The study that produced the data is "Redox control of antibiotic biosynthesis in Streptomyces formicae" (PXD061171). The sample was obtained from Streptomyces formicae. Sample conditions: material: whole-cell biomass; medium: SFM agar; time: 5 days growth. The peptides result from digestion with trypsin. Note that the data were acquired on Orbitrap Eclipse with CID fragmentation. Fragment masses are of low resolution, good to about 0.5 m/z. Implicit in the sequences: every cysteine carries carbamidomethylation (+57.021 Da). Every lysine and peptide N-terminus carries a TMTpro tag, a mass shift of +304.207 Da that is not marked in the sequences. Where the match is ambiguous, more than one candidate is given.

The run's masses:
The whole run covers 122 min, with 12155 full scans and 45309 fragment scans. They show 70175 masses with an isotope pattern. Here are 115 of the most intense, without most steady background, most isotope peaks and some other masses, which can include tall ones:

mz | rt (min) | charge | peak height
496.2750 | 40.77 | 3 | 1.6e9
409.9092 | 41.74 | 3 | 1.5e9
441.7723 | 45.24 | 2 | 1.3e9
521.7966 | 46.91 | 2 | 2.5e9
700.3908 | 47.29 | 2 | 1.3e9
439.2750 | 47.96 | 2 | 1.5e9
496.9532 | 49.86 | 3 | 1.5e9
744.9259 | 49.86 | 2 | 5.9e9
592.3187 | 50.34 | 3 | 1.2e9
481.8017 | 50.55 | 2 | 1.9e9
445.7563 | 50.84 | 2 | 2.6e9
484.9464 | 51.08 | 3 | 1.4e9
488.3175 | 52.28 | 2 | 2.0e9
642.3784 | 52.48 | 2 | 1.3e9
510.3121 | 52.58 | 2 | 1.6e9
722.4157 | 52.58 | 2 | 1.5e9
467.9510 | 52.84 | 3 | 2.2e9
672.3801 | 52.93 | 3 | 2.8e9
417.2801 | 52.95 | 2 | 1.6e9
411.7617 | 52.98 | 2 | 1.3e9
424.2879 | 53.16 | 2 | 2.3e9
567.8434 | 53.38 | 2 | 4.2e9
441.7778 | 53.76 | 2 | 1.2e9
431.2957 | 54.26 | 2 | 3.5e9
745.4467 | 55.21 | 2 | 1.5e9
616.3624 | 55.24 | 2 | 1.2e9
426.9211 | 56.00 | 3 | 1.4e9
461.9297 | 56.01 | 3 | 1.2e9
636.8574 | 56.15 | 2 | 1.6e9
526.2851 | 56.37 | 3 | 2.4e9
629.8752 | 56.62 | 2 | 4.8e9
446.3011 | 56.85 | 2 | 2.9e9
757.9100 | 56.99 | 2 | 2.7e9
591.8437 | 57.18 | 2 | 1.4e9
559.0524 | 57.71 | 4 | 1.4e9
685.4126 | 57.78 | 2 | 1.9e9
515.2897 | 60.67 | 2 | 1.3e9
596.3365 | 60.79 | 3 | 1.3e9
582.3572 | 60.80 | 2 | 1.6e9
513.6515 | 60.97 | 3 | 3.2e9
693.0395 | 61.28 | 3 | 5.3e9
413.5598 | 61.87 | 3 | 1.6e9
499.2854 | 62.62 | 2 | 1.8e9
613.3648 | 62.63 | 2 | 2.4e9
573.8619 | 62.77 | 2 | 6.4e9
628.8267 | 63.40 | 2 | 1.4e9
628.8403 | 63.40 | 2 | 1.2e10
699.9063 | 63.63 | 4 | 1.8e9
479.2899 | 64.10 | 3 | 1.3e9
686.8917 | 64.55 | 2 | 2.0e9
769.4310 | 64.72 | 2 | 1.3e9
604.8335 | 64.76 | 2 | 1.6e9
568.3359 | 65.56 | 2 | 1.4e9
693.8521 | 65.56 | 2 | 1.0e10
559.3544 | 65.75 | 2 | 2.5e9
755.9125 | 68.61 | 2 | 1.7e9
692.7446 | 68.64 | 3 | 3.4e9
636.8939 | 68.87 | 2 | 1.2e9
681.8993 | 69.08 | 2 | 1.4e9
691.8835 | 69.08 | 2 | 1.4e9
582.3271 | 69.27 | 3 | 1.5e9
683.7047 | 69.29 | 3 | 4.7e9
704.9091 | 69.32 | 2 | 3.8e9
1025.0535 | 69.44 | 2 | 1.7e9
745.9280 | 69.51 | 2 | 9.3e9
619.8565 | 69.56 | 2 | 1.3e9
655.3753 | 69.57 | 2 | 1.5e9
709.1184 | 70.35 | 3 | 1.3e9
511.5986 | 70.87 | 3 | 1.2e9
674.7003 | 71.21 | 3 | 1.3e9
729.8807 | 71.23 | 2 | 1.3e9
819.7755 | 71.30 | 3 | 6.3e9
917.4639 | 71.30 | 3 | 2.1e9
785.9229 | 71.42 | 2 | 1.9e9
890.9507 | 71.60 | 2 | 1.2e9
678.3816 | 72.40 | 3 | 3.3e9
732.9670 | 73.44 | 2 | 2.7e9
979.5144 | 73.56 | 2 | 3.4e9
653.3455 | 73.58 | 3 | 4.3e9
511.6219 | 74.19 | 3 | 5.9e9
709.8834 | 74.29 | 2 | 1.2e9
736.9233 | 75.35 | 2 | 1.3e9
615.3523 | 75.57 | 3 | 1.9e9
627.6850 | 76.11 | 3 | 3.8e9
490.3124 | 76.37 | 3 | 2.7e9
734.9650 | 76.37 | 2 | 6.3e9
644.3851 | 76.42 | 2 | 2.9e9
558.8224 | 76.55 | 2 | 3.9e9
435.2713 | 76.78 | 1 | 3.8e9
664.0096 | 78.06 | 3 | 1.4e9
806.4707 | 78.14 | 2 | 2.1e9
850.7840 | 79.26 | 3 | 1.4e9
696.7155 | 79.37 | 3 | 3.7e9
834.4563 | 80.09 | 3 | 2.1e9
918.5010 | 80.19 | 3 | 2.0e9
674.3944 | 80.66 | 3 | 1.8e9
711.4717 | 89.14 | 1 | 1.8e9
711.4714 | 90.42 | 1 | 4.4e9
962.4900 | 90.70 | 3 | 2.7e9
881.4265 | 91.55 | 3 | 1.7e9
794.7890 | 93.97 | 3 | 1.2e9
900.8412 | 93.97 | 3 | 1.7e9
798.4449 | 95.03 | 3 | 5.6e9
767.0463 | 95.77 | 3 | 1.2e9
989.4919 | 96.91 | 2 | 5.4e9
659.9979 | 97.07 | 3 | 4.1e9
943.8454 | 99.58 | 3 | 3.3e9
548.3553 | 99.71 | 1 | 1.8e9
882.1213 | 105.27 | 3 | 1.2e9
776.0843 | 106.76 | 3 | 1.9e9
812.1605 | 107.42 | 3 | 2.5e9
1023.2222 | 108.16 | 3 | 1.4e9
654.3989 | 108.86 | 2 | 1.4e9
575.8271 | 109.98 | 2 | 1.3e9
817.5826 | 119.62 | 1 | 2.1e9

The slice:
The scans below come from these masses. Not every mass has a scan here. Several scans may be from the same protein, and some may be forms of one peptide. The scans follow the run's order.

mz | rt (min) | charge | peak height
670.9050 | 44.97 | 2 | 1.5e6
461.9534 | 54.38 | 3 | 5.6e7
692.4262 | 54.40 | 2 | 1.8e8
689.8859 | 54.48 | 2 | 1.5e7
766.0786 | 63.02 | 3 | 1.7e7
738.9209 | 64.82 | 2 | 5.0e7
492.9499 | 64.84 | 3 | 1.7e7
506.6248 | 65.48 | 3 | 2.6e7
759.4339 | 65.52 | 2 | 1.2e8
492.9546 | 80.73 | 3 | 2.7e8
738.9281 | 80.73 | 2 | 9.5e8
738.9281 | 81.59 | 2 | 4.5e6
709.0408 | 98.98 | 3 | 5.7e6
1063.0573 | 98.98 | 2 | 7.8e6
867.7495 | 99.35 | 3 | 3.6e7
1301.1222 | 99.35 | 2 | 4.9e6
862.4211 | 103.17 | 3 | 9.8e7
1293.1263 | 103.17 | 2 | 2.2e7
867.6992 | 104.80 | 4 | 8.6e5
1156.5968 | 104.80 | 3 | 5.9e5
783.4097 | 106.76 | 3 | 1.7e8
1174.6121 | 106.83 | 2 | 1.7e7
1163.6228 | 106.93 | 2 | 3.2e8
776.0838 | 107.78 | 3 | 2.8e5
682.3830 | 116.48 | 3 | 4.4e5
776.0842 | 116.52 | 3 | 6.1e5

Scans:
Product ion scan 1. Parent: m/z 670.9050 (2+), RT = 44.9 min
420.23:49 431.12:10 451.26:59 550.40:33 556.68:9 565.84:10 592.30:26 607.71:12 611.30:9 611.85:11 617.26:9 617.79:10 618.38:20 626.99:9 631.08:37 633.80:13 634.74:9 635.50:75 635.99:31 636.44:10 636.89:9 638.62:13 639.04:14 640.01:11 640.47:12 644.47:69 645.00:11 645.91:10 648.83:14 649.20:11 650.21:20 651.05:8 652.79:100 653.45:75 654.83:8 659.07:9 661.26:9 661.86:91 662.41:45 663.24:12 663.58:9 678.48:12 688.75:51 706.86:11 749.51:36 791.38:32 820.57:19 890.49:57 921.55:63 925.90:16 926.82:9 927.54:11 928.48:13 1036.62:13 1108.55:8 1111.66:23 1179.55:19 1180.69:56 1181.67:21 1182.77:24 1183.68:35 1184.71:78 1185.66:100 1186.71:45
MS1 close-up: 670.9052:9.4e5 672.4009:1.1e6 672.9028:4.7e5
Fragment matches: y1 +K 451.26, y2 +V 550.40, y3 +Q 678.48, y4 +A 749.51, y5 +A 820.57, y6 +T 921.55, b1 +D 420.23, b3 +TA 592.30, b5 +AQ 791.38, b6 +V 890.49, prec-H2O 2+ 661.86
Sequences that fit: {"DTAAQVK": "99%"}

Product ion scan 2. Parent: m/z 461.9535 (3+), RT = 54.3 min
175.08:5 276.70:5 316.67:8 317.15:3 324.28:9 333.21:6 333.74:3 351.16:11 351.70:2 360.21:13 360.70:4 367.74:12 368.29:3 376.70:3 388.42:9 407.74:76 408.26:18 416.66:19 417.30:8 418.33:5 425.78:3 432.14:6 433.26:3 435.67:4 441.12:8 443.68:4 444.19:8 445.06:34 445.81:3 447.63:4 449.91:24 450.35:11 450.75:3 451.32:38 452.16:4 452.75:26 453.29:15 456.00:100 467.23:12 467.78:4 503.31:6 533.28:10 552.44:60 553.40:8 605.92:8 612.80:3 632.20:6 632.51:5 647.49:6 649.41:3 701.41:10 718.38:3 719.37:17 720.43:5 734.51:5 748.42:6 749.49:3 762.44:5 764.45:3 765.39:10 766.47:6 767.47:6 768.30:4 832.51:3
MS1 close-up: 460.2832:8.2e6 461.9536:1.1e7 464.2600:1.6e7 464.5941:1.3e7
Fragment matches: y1 +K 451.32, y2 +T 552.44, y4 2+ +SL 376.70, b3 +GGN 533.28, b4 +V 632.51, b4 2+ 316.67, b5 +S 719.37, b5 2+ 360.21, b6 +L 832.51, b6 2+ 416.66, b7 2+ +T 467.23, y4-H2O 2+ 367.74, b5-H2O 701.41, b5-H2O 2+ 351.16, b6-H2O 2+ 407.74, prec-H2O 3+ 456.00, y1 isotope 452.16, y2 isotope 553.40, b5 isotope 720.43
Sequences that fit: {"GGNVSLTK": "99%"}

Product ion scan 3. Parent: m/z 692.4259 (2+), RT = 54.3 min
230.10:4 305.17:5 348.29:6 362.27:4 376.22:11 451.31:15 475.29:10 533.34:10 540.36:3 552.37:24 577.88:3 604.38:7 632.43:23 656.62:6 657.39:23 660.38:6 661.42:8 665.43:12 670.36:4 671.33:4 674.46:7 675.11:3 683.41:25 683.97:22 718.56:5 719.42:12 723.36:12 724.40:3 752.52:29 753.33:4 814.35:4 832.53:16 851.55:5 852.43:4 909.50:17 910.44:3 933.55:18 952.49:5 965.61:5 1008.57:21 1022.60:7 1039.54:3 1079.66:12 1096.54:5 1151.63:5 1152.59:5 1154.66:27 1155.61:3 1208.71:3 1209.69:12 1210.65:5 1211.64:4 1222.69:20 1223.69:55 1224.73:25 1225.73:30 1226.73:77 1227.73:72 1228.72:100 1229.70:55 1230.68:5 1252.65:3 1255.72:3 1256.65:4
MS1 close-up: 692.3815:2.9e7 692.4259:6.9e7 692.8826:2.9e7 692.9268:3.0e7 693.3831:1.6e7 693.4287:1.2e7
The same neutral mass as scan 2, in a different charge state and at about the same time. The peaks in common include that scan's b3, b4, b5, b6, y1 and y2.
Fragment matches: y1 +K 451.31, y2 +T 552.37, y3 +L 665.43, y4 +S 752.52, y5 +V 851.55, y6 +N 965.61, y7 +G 1022.60, b1 +G 362.27, b3 +GN 533.34, b4 +V 632.43, b5 +S 719.42, b6 +L 832.53, b7 +T 933.55, a4 604.38, prec-H2O 2+ 683.41, y4 isotope 753.33
Sequences that fit: {"GGNVSLTK": "99%"}

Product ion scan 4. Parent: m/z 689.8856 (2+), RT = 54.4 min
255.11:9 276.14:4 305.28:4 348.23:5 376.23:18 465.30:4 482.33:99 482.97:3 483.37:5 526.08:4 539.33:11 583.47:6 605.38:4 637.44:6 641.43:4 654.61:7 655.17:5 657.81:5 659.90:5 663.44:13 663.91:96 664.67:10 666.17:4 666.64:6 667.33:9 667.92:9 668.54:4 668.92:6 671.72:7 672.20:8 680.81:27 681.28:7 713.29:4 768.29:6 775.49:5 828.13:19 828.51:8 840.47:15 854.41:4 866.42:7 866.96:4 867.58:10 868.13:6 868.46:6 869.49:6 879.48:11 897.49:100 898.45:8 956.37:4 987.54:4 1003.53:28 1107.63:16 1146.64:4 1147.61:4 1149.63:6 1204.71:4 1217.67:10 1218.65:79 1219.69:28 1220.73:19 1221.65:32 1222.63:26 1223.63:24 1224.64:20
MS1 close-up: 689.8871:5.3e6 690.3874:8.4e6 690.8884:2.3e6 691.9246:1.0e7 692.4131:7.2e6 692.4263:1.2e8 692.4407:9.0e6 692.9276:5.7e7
Fragment matches: y4 482.33, y8 840.47, y9 +Y 1003.53, b1 +A 376.23, b2 +Y 539.33, b4 +GA 667.33, b5 +T 768.29, b6 +E 897.49, b8 +PL 1107.63, b9 +P 1204.71, y2-NH3 255.11, y4-NH3 465.30, b6-H2O 879.48, a1 348.23, prec-H2O 2+ 680.81, b6 isotope 898.45
Sequences that fit: {"AYGATEPLPR": "99%"}

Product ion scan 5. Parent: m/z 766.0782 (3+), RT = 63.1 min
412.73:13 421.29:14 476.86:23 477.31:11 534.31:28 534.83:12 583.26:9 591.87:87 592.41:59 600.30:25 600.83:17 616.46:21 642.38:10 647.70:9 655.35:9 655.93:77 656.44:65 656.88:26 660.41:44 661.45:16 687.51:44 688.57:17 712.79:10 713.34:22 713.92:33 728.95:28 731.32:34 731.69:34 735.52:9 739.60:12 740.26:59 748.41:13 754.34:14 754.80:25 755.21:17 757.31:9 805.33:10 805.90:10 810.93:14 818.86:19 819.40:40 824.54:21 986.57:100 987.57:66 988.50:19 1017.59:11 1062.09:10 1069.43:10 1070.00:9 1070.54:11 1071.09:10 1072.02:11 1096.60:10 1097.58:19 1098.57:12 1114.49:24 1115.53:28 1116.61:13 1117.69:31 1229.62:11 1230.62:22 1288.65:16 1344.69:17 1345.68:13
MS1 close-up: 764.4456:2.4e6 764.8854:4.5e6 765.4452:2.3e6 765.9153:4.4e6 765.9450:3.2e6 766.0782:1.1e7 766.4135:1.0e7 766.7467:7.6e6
Fragment matches: y6 660.41, y9 +PND 986.57, y10 +Q 1114.49, y11 +D 1229.62, y12 +D 1344.69, y14 2+ +HQ 805.33, b3 +VLV 616.46, b4 +A 687.51, b5 +H 824.54, b5 2+ 412.73, b6 2+ +Q 476.86, b7 2+ +D 534.31, b8 2+ +D 591.87, b9 2+ +Q 655.93, b12 2+ +PND 819.40, y6-H2O 642.38, y10-H2O 1096.60, y10-NH3 1097.58, y6 isotope 661.45, b4 isotope 688.57, y9 isotope 987.57, y10-NH3 isotope 1098.57, y12 isotope 1345.68
Sequences that fit: {"VLVAHQDDQPNDTGTLIR": "90%"}

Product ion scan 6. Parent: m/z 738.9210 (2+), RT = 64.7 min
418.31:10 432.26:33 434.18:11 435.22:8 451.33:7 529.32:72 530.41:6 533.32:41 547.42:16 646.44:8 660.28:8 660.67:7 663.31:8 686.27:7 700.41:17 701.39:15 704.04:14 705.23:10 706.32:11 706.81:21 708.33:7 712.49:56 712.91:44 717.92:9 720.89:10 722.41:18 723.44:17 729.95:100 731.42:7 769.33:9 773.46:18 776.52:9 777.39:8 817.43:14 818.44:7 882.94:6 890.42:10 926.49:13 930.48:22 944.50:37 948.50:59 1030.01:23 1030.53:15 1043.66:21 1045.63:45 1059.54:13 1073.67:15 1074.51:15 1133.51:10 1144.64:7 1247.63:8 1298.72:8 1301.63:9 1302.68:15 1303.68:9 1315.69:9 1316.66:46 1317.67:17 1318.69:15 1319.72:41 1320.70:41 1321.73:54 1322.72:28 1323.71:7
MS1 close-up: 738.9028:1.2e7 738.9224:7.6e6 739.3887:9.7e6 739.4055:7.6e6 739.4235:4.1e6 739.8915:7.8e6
Fragment matches: y4 432.26, y8 817.43, y9 +L 930.48, y10 +L 1043.66, b1 +E 434.18, b4 +LLA 731.42, b7 +QAD 1045.63, b8 +V 1144.64, b10 +AS 1302.68, b2-H2O 529.32, b2 or y5 547.42, prec-H2O 2+ 729.95, b2-H2O isotope 530.41, y8 isotope 818.44, b10 isotope 1303.68
Sequences that fit: {"ELLAQADVASR": "99%"}

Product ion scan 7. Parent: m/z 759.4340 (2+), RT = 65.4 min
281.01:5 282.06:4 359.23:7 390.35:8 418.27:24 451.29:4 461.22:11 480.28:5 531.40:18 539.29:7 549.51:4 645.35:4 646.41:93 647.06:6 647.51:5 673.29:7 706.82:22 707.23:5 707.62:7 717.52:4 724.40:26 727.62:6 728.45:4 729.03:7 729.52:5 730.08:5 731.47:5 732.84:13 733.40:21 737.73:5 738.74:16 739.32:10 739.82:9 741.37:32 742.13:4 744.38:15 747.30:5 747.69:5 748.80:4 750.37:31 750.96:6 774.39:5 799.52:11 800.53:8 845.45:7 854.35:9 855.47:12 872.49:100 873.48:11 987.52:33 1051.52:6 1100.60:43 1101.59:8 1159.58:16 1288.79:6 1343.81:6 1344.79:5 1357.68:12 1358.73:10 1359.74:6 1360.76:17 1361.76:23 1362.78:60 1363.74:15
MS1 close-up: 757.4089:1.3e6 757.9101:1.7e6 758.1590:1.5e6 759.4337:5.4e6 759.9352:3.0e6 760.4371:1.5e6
Fragment matches: y3 +IAR 359.23, y7 673.29, y8 +A 744.38, y9 +Q 872.49, y10 +N[+0.9840] 987.52, y11 +L 1100.60, b1 +I 418.27, b2 +L 531.40, b3 +N[+0.9840] 646.41, b4 +Q 774.39, b5 +A 845.45, b9 1159.58, b11 +IA 1343.81, y9-NH3 855.47, a1 390.35, prec-H2O 2+ 750.37, y9 isotope 873.48, y11 isotope 1101.59, b11 isotope 1344.79
Sequences that fit: {"ILN[+0.9840]QAGGAEIAR": "99%"}

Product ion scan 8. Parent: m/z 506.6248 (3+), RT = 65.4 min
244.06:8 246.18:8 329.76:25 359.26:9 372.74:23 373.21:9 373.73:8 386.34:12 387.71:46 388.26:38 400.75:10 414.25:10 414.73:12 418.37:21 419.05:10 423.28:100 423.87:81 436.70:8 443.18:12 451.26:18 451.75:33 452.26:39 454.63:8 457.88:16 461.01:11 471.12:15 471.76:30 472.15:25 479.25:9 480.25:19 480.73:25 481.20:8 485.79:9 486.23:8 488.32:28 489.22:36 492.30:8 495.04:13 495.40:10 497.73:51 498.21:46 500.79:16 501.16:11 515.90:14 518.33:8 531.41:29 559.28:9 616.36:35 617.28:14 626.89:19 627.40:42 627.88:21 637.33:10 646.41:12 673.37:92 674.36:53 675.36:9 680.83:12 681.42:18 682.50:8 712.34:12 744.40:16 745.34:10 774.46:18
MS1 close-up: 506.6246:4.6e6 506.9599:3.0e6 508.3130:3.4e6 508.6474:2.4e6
The same neutral mass as scan 7, in a different charge state and at about the same time. Recurring here: scan 7's b1, b2, b3, b4, y3, y7 and y8.
Fragment matches: y2 +AR 246.18, y3 +I 359.26, y4 +E 488.32, y5 +A 559.28, y6 +G 616.36, y7 +G 673.37, y8 +A 744.40, y8 2+ 372.74, y9 2+ +Q 436.70, b1 +I 418.37, b2 +L 531.41, b3 +N[+0.9840] 646.41, b4 +Q 774.46, b6 2+ +AG 452.26, b7 2+ +G 480.25, b8 2+ +A 515.90, y6 isotope 617.28, y7 isotope 674.36
Sequences that fit: {"ILN[+0.9840]QAGGAEIAR": "95%"}

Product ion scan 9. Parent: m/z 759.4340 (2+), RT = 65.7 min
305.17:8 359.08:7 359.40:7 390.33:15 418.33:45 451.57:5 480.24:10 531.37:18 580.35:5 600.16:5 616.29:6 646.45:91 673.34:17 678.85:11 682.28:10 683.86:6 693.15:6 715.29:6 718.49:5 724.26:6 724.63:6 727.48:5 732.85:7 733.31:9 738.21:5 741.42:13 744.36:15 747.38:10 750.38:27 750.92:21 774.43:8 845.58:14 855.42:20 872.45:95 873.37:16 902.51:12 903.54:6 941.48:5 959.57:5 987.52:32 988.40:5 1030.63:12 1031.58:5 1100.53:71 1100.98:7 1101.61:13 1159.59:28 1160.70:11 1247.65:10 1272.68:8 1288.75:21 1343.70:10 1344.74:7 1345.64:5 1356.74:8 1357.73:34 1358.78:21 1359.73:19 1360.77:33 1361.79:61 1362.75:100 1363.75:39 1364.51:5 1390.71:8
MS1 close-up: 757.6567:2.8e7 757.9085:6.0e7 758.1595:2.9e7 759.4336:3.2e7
The same precursor as scan 7 and at about the same time. Shared peaks include scan 7's b9, b11, y3, y7, y8, y9, y10 and y11.
Fragment matches: y3 +IAR 359.40, y6 +GAE 616.29, y7 +G 673.34, y8 +A 744.36, y9 +Q 872.45, y10 +N[+0.9840] 987.52, y11 +L 1100.53, b1 +I 418.33, b2 +L 531.37, b3 +N[+0.9840] 646.45, b4 +Q 774.43, b5 +A 845.58, b6 +G 902.51, b7 +G 959.57, b8 +A 1030.63, b9 +E 1159.59, b10 +I 1272.68, b11 +A 1343.70, y8-NH3 727.48, y9-NH3 855.42, b7-H2O 941.48, a1 390.33, prec-H2O 2+ 750.38, y9 isotope 873.37, b6 isotope 903.54, y10 isotope 988.40, b8 isotope 1031.58, b9 isotope 1160.70, b11 isotope 1344.74
Sequences that fit: {"ILN[+0.9840]QAGGAEIAR": "99%"}

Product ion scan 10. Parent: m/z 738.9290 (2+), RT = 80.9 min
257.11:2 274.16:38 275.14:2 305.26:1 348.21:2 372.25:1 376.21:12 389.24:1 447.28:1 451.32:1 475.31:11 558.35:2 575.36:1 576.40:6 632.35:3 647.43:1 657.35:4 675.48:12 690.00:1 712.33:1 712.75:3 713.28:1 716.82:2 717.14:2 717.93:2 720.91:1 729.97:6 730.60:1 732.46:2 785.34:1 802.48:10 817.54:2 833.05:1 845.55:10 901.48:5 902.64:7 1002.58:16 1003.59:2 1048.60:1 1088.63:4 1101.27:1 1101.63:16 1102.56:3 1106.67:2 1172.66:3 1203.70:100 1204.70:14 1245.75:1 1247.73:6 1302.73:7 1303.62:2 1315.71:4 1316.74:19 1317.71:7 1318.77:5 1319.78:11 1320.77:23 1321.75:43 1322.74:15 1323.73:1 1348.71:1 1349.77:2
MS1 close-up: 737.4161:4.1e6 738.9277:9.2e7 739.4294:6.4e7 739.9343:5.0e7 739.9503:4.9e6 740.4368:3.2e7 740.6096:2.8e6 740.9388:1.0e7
Fragment matches: y2 +VR 274.16, y3 +D 389.24, y4 +W 575.36, y5 +G 632.35, y7 +GL 802.48, y8 +V 901.48, y9 +T 1002.58, y10 +V 1101.63, b1 +A 376.21, b2 +V 475.31, b3 +T 576.40, b4 +V 675.48, b5 +G 732.46, b6 +L 845.55, b7 +G 902.64, b8 +W 1088.63, b9 +D 1203.70, b10 +V 1302.73, b4-H2O 657.35, a1 348.21, prec-H2O 2+ 729.97, y9 isotope 1003.59, y10 isotope 1102.56, b9 isotope 1204.70, b10 isotope 1303.62
Sequences that fit: {"AVTVGLGWDVR": "99%"}

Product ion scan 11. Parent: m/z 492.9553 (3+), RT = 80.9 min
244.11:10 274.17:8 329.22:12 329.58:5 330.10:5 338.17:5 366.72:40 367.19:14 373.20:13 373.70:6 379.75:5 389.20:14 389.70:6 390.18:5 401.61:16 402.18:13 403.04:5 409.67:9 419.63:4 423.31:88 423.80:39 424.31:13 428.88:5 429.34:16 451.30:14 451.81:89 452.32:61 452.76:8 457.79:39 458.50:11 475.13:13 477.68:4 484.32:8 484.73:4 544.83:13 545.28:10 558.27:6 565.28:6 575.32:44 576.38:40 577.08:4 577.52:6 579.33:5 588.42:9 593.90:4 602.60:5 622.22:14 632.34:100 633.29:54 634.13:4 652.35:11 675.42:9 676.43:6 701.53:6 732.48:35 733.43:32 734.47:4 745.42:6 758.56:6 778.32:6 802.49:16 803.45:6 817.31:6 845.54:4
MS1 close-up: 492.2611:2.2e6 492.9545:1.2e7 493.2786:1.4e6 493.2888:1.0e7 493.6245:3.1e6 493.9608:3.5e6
The same neutral mass as scan 10, at another charge and at about the same time. Shared peaks include that scan's b4, b5, b6, y2, y3, y4, y5 and y7.
Fragment matches: y2 +VR 274.17, y3 +D 389.20, y4 +W 575.32, y5 +G 632.34, y6 +L 745.42, y6 2+ 373.20, y7 +G 802.49, y7 2+ 401.61, y8 2+ +V 451.30, b4 675.42, b5 +G 732.48, b5 2+ 366.72, b6 +L 845.54, b6 2+ 423.31, b8 2+ +GW 544.83, b10 2+ +DV 652.35, y5 isotope 633.29, y7 isotope 803.45
Sequences that fit: {"AVTVGLGWDVR": "99%"}

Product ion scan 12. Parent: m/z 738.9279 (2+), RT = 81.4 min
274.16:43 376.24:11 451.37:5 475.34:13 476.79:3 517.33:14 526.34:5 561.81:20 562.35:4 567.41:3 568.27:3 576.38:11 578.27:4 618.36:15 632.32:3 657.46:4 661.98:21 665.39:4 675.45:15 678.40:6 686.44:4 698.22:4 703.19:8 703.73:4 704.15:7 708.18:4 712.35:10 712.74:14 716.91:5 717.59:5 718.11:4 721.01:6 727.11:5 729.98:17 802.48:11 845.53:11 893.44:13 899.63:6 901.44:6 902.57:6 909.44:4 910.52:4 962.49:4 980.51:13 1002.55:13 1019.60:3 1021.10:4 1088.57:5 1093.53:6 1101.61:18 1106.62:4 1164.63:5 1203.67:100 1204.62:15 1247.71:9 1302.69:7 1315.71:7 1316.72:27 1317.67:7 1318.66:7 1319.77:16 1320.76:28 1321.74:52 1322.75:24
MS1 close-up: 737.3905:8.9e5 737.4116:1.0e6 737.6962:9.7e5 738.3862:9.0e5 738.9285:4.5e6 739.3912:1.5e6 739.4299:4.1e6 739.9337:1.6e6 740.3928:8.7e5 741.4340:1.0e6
The same precursor as scan 10. Recurring here: scan 10's b9, b10, y2, y5, y7, y8, y9 and y10.
Fragment matches: y2 +VR 274.16, y5 +GWD 632.32, y7 +GL 802.48, y8 +V 901.44, y8 2+ 451.37, y9 +T 1002.55, y10 +V 1101.61, b1 +A 376.24, b2 +V 475.34, b3 +T 576.38, b4 +V 675.45, b6 +GL 845.53, b7 +G 902.57, b8 +W 1088.57, b9 +D 1203.67, b10 +V 1302.69, b4-H2O 657.46, prec-H2O 2+ 729.98, b9 isotope 1204.62
Sequences that fit: {"AVTVGLGWDVR": "99%"}

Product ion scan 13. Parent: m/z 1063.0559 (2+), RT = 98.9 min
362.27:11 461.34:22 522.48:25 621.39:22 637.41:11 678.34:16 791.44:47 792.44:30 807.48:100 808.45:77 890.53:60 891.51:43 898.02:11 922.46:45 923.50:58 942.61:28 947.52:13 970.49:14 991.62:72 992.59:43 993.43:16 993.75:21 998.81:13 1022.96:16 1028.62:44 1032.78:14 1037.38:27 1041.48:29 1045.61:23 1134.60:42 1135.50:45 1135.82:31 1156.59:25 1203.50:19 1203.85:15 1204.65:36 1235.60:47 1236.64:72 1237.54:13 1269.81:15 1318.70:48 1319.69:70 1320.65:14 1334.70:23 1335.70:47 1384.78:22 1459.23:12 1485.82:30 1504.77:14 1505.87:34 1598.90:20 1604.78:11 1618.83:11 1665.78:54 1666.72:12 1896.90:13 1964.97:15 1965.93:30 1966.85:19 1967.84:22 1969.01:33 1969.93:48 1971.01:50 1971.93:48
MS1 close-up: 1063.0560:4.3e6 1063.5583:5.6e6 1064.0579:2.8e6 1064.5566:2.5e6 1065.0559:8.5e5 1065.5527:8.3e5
Fragment matches: y6 807.48, y7 +D 922.46, y8 +D 1037.38, y9 +P 1134.60, y10 +T 1235.60, y11 +V 1334.70, b1 +G 362.27, b2 +V 461.34, b4 +CG 678.34, b5 +L 791.44, b6 +V 890.53, b7 +T 991.62, b10 +PDD 1318.70, b3 or y5 621.39, y13 or b11 1504.77, b5 isotope 792.44, b6 isotope 891.51, b7 isotope 992.59
Sequences that fit: {"GVCGLVTPDDWLFVSR": "99%"}

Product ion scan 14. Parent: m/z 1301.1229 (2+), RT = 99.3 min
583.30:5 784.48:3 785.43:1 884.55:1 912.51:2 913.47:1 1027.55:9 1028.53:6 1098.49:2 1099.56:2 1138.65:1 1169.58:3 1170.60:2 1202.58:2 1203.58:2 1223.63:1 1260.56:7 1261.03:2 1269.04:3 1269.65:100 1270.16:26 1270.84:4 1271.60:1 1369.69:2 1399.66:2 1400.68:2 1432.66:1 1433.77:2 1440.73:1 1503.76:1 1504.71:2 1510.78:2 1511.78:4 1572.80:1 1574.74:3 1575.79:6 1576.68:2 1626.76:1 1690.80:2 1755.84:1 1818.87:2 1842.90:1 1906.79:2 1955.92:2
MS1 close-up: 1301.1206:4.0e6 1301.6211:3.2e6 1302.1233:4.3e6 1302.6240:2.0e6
Fragment matches: y6 784.48, y14 1574.74, y16 +ED 1818.87, b2 +YD 583.30, b5 +LSE 912.51, b6 +D 1027.55, b7 +A 1098.49, b8 +A 1169.58, b10 +TE 1399.66, a13 1690.80, y6 isotope 785.43, b5 isotope 913.47, b6 isotope 1028.53, b8 isotope 1170.60, b10 isotope 1400.68
Sequences that fit: {"YDLSEDAATETAM[+15.9949]VFGELYR": "90%"}

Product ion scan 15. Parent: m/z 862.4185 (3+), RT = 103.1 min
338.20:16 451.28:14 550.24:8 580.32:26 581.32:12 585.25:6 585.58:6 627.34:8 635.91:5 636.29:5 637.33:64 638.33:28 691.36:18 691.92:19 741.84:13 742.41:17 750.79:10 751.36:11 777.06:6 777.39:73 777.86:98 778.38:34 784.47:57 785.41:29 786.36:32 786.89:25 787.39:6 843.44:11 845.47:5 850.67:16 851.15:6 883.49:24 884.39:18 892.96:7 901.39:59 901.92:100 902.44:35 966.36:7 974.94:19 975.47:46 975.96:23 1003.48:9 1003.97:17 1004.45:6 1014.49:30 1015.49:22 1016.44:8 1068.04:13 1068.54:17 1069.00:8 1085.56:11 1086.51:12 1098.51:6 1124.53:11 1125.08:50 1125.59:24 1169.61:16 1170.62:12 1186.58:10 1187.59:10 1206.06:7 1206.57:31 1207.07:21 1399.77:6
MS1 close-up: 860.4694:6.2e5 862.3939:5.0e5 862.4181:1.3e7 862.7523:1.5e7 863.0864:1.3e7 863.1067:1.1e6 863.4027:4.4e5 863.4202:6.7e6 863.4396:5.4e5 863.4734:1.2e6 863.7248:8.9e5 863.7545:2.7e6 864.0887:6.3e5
Compared with scan 14, this peptide measures about 16.00 Da lighter. Shared peaks include scan 14's b7, b8, b10 and y6.
Fragment matches: y2 +YR 338.20, y3 +L 451.28, y4 +E 580.32, y5 +G 637.33, y6 +F 784.47, y7 +V 883.49, y8 +M 1014.49, y9 +A 1085.56, y10 +T 1186.58, b7 1098.51, b8 +A 1169.61, b9 2+ +T 635.91, b10 +E 1399.77, b11 2+ +T 750.79, b12 2+ +A 786.36, b14 2+ +MV 901.39, b15 2+ +F 974.94, b16 2+ +G 1003.97, b17 2+ +E 1068.04, b18 2+ +L 1124.53, b19 2+ +Y 1206.06, b10-H2O 2+ 691.36, b11-H2O 2+ 741.84, b12-H2O 2+ 777.39, y4 isotope 581.32, y5 isotope 638.33, y6 isotope 785.41, y8 isotope 1015.49, b8 isotope 1170.62
Sequences that fit: {"YDLSEDAATETAMVFGELYR": "99%"}

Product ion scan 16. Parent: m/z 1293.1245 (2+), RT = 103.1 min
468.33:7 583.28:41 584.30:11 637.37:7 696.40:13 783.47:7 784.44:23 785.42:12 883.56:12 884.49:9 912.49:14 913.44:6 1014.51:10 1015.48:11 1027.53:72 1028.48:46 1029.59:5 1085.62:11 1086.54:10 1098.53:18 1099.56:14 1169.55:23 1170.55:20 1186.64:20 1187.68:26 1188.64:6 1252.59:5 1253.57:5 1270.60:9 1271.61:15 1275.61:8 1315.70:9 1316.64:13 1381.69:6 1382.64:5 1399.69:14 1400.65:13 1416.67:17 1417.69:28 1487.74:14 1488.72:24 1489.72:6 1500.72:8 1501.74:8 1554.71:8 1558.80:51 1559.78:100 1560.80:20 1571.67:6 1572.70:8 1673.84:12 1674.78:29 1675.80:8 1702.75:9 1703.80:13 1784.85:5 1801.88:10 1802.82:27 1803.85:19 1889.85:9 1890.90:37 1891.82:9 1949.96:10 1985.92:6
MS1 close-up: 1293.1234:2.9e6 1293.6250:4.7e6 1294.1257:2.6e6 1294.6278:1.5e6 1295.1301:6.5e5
Same neutral mass as scan 15, in a different charge state and at about the same time. Shared peaks include that scan's b8, b10, y5, y6, y7, y8, y9 and y10.
Fragment matches: y5 637.37, y6 +F 784.44, y7 +V 883.56, y8 +M 1014.51, y9 +A 1085.62, y10 +T 1186.64, y11 +E 1315.70, y12 +T 1416.67, y13 +A 1487.74, y14 +A 1558.80, y15 +D 1673.84, y16 +E 1802.82, y17 +S 1889.85, b1 +Y 468.33, b2 +D 583.28, b3 +L 696.40, b4 +S 783.47, b5 +E 912.49, b6 +D 1027.53, b7 +A 1098.53, b8 +A 1169.55, b9 +T 1270.60, b10 +E 1399.69, b11 +T 1500.72, b12 +A 1571.67, b13 +M 1702.75, b14 +V 1801.88, y16-H2O 1784.85, y18-NH3 1985.92, b9-H2O 1252.59, b9-NH3 1253.57, b10-H2O 1381.69, b12-NH3 1554.71, a13 1674.78, b2 isotope 584.30, y6 isotope 785.42, b5 isotope 913.44, b6 isotope 1028.48, y9 isotope 1086.54, b7 isotope 1099.56, b8 isotope 1170.55, b10-H2O isotope 1382.64, b10 isotope 1400.65, b11 isotope 1501.74, y16 isotope 1803.85
Sequences that fit: {"YDLSEDAATETAMVFGELYR": "99%"}

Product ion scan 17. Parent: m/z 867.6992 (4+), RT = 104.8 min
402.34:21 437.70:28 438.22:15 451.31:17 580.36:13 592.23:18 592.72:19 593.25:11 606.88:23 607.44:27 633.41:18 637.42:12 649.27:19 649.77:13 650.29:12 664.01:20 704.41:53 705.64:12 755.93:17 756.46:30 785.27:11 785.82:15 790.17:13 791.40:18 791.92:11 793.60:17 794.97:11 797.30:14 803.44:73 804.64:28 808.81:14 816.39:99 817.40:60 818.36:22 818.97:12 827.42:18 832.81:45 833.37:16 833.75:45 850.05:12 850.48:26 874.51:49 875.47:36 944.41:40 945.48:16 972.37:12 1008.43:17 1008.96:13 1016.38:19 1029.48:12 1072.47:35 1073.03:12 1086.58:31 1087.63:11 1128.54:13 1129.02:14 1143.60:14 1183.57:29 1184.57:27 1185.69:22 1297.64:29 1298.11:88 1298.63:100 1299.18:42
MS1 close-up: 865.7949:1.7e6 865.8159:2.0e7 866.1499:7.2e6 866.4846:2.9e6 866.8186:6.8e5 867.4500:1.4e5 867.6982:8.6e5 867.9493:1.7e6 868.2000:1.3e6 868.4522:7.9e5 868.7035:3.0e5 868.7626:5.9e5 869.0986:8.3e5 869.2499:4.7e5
Fragment matches: y7 816.39, y8 +Q 944.41, y10 +AA 1086.58, y11 +P 1183.57, y12 +N 1297.64, y12 2+ 649.27, y20 2+ 1072.47, y21 2+ +L 1128.54, y24 2+ +PQL 1298.11, b4 633.41, b5 +A 704.41, b6 +V 803.44, b7 +A 874.51, b6 isotope 804.64, y7 isotope 817.40, y8 isotope 945.48, y10 isotope 1087.63, y11 isotope 1184.57
Sequences that fit: {"AGEAAVAPQLLQGAFSELLNPAAQPDDEGQR": "90%"}

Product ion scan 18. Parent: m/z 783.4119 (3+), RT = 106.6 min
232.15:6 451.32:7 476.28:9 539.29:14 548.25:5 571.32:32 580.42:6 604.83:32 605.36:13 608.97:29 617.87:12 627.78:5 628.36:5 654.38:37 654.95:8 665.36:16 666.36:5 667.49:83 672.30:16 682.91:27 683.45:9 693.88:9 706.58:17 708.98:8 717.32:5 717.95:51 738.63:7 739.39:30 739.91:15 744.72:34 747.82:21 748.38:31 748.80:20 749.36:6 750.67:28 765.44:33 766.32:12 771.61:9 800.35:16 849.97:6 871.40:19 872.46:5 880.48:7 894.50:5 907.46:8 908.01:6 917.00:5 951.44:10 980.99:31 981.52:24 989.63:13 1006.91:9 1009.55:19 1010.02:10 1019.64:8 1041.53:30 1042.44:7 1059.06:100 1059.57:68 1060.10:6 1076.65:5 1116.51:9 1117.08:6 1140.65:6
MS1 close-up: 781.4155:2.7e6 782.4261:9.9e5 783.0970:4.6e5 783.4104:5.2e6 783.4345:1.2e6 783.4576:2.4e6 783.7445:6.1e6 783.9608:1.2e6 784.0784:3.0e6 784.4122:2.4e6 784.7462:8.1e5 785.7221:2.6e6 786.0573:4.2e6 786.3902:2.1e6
Fragment matches: y2 +NV 232.15, y6 672.30, y7 +Q 800.35, y8 +A 871.40, y10 +GI 1041.53, y11 +V 1140.65, b5 717.32, b6 +Y 880.48, b7 +A 951.44, b7 2+ 476.28, b10 2+ +SGL 604.83, b11 2+ +V 654.38, b12 2+ +G 682.91, b13 2+ +I 739.39, b16 2+ +AQD[+21.9819] 907.46, b17 2+ +F 980.99, b18 2+ +G 1009.55, b19 2+ +V 1059.06, b20 2+ +N 1116.51, y8 isotope 872.46, y10 isotope 1042.44
Sequences that fit: {"AVGQGYASGLVGIAQDFGVNV with a sodium ion in place of a proton (+21.982 Da) (unlocalised)": "40%", "other": "60%"}

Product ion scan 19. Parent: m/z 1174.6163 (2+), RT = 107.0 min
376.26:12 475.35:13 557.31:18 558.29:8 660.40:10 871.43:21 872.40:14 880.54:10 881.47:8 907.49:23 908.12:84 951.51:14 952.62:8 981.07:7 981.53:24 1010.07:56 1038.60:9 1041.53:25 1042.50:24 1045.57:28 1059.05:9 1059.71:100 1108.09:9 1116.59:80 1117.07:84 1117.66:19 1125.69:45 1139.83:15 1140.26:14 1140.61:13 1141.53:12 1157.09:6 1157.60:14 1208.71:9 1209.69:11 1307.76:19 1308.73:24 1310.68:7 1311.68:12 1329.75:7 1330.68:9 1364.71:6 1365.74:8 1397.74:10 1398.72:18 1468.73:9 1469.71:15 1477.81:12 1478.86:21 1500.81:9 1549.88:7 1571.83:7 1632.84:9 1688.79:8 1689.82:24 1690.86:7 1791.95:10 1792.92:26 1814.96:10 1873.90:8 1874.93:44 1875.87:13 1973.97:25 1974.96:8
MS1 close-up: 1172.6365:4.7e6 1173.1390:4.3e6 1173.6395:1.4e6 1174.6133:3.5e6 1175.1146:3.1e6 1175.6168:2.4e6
Fragment matches: no assignments
Sequences that fit: unidentified

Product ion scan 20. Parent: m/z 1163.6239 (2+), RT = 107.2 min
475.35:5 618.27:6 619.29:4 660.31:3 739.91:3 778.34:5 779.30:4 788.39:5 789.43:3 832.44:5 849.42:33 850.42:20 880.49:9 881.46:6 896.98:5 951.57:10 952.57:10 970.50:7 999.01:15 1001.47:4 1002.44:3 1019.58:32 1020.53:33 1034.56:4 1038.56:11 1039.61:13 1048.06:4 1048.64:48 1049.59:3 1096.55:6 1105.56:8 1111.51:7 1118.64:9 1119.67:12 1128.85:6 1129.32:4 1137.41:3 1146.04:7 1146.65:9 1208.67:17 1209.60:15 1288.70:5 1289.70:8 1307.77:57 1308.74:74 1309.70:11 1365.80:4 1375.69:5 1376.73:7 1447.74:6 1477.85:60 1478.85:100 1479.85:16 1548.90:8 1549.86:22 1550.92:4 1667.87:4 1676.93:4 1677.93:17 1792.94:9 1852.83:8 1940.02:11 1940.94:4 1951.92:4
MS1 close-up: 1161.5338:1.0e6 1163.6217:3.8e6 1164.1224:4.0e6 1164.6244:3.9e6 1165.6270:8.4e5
Fragment matches: y7 778.34, y8 +A 849.42, y10 +GI 1019.58, y11 +V 1118.64, y13 +GL 1288.70, y14 +S 1375.69, b2 +AV 475.35, b4 +GQ 660.31, b6 +GY 880.49, b7 +A 951.57, b8 +S 1038.56, b10 +GL 1208.67, b11 +V 1307.77, b13 +GI 1477.85, b14 +A 1548.90, b15 +Q 1676.93, y8-NH3 832.44, y10-H2O 1001.47, b8-H2O 1020.53, b11-H2O 1289.70, y8 isotope 850.42, b6 isotope 881.46, b10 isotope 1209.60
Sequences that fit: {"AVGQGYASGLVGIAQDFGVNV": "99%"}

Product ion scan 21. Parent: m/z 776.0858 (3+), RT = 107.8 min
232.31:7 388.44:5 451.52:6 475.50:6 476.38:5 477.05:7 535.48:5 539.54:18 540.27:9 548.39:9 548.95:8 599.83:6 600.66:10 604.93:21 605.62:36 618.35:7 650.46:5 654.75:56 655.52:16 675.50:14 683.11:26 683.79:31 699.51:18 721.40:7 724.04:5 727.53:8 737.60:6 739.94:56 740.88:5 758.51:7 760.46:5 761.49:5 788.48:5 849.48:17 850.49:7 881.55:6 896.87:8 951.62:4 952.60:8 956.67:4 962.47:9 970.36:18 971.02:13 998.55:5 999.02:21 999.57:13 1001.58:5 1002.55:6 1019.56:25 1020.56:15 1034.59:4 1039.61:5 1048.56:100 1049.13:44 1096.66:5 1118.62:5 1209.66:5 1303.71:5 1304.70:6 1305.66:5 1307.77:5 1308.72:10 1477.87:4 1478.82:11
The same neutral mass as scan 20, at another charge. Shared peaks include that scan's b2, b7, b11, b13, y8, y10 and y11.
Fragment matches: y2 +NV 232.31, y4 +GV 388.44, y5 +F 535.48, y6 +D 650.46, y8 +AQ 849.48, y9 +I 962.47, y10 +G 1019.56, y11 +V 1118.62, b2 +AV 475.50, b7 951.62, b9 2+ +SG 548.39, b10 2+ +L 604.93, b11 +V 1307.77, b11 2+ 654.75, b12 2+ +G 683.11, b13 +I 1477.87, b16 2+ +AQD 896.87, b17 2+ +F 970.36, b18 2+ +G 999.02, b19 2+ +V 1048.56, y7-H2O 760.46, y10-H2O 1001.58, y10-NH3 1002.55, b5-H2O 699.51, y8 isotope 850.49
Sequences that fit: {"AVGQGYASGLVGIAQDFGVNV": "90%"}

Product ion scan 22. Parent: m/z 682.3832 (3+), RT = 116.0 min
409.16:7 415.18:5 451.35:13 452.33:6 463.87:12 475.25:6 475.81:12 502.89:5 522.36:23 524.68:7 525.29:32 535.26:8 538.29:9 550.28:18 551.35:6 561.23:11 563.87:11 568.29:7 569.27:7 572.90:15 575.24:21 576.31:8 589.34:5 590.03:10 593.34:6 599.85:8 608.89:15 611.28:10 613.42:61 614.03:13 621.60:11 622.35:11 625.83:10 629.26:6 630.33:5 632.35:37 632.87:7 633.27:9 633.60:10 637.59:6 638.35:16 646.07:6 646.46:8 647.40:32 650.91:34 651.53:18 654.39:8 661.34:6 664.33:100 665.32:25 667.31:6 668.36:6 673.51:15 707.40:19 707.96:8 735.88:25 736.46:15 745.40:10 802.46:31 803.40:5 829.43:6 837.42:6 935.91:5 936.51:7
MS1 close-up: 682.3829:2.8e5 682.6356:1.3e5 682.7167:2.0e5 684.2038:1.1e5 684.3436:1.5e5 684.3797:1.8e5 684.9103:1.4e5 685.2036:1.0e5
Compared with scan 11, the neutral mass is about 568.28 Da heavier. The peaks in common include that scan's y4, y5, y6, y7 and y8 2+. Moved by the same mass, divided by the ion's charge: that scan's b5 2+ to 650.91 (b11 2+ here), b6 2+ to 707.40 (b12 2+ here).
Fragment matches: y4 575.24, y5 +G 632.35, y6 +L 745.40, y7 +G 802.46, y8 2+ +V 451.35, y12 2+ 637.59, b8 2+ 522.36, b9 2+ +T 572.90, b10 2+ +V 622.35, b11 2+ +G 650.91, b12 2+ +L 707.40, b13 2+ +G 735.88, b9-H2O 2+ 563.87, b10-H2O 2+ 613.42, y4 isotope 576.31, y7 isotope 803.40
Sequences that fit: {"EAPGLTAVTVGLGWDVR": "90%"}

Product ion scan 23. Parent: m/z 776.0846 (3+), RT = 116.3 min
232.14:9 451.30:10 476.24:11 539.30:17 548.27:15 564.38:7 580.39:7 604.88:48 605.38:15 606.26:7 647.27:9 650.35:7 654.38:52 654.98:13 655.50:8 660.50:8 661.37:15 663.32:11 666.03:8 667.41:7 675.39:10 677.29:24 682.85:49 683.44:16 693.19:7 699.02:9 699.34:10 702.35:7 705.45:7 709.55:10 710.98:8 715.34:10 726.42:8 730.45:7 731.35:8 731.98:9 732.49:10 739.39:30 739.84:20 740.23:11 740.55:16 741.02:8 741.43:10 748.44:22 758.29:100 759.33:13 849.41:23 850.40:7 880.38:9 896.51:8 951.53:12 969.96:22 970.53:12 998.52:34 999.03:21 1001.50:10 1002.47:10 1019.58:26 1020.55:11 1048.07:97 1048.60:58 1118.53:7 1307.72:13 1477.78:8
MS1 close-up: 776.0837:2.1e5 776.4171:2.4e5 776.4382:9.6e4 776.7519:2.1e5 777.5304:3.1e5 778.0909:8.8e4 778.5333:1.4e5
Same neutral mass as scan 20, in a different charge state, but 9 min later. The peaks in common include scan 20's b4, b6, b7, b11, b13, y8, y10 and y11.
Fragment matches: y2 +NV 232.14, y6 650.35, y8 +AQ 849.41, y10 +GI 1019.58, y11 +V 1118.53, b4 660.50, b6 +GY 880.38, b7 +A 951.53, b10 2+ +SGL 604.88, b11 +V 1307.72, b11 2+ 654.38, b12 2+ +G 682.85, b13 +I 1477.78, b13 2+ 739.39, b16 2+ +AQD 896.51, b17 2+ +F 969.96, b18 2+ +G 998.52, b19 2+ +V 1048.07, y10-NH3 1002.47, b5-H2O 699.34, b13-H2O 2+ 730.45, y8 isotope 850.40
Sequences that fit: {"AVGQGYASGLVGIAQDFGVNV": "90%"}

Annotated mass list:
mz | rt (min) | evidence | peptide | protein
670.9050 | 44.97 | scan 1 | DTAAQVK | Alanine-rich protein (A0A291Q559)
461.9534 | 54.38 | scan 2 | GGNVSLTK | Tellurium resistance protein TerD (A0A291QB67)
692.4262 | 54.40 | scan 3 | GGNVSLTK | Tellurium resistance protein TerD (A0A291QB67)
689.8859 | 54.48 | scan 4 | AYGATEPLPR | FHA domain-containing protein (A0A291Q7L5)
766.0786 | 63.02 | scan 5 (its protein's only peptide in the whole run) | VLVAHQDDQPNDTGTLIR | Polysaccharide chain length determinant N-terminal domain-containing protein (A0A291Q0G5) (rests on one peptide)
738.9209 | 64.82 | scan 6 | ELLAQADVASR | Alanine-rich protein (A0A291Q559)
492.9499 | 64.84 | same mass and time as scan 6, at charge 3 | ELLAQADVASR | Alanine-rich protein (A0A291Q559)
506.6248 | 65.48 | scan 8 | ILN[+0.9840]QAGGAEIAR | Tellurium resistance protein TerD (A0A291QB67)
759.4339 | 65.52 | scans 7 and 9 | ILN[+0.9840]QAGGAEIAR | Tellurium resistance protein TerD (A0A291QB67)
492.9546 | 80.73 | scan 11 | AVTVGLGWDVR | Tellurium resistance protein TerD (A0A291QB67)
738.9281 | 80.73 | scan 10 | AVTVGLGWDVR | Tellurium resistance protein TerD (A0A291QB67)
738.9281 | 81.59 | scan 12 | AVTVGLGWDVR | Tellurium resistance protein TerD (A0A291QB67)
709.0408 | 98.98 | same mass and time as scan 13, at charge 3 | GVCGLVTPDDWLFVSR | FHA domain-containing protein (A0A291Q7L5)
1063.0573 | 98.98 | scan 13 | GVCGLVTPDDWLFVSR | FHA domain-containing protein (A0A291Q7L5)
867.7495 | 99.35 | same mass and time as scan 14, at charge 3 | YDLSEDAATETAM[+15.9949]VFGELYR | Tellurium resistance protein TerD (A0A291QB67)
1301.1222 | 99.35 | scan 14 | YDLSEDAATETAM[+15.9949]VFGELYR | Tellurium resistance protein TerD (A0A291QB67)
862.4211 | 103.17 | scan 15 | YDLSEDAATETAMVFGELYR | Tellurium resistance protein TerD (A0A291QB67)
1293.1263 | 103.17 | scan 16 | YDLSEDAATETAMVFGELYR | Tellurium resistance protein TerD (A0A291QB67)
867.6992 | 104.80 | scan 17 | AGEAAVAPQLLQGAFSELLNPAAQPDDEGQR | Putative two-component system response regulator (A0A291Q9R0)
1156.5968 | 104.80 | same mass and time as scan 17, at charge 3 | AGEAAVAPQLLQGAFSELLNPAAQPDDEGQR | Putative two-component system response regulator (A0A291Q9R0)
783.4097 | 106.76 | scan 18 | AVGQGYASGLVGIAQDFGVNV + a sodium ion in place of a proton (+21.982 Da) (site open) (only a guess) | Tellurium resistance protein TerD (A0A291QB67), if the peptide is right
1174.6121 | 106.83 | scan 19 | not assigned | -
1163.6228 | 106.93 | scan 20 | AVGQGYASGLVGIAQDFGVNV | Tellurium resistance protein TerD (A0A291QB67)
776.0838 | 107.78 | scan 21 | AVGQGYASGLVGIAQDFGVNV | Tellurium resistance protein TerD (A0A291QB67)
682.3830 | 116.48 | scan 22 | EAPGLTAVTVGLGWDVR | Tellurium resistance protein TerD (A0A291QB67)
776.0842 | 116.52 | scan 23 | AVGQGYASGLVGIAQDFGVNV | Tellurium resistance protein TerD (A0A291QB67)

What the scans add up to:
- Scans 1 and 6: 2 peptides of Alanine-rich protein (KY5_1831c, A0A291Q559). These scans cover residues 10-20 and 34-40 of its 121 residues.
- Scans 2, 3, 7, 8, 9, 10, 11, 12, 14, 15, 16, 20, 21, 22 and 23: 6 peptides of Tellurium resistance protein TerD (KY5_3687, A0A291QB67). These scans cover residues 8-32, 131-162 and 171-191 of its 191 residues. Scan 18 may belong here too.
- Scans 4 and 13: 2 peptides of FHA domain-containing protein (KY5_2406c, A0A291Q7L5). These scans cover residues 35-50 and 91-100 of its 125 residues.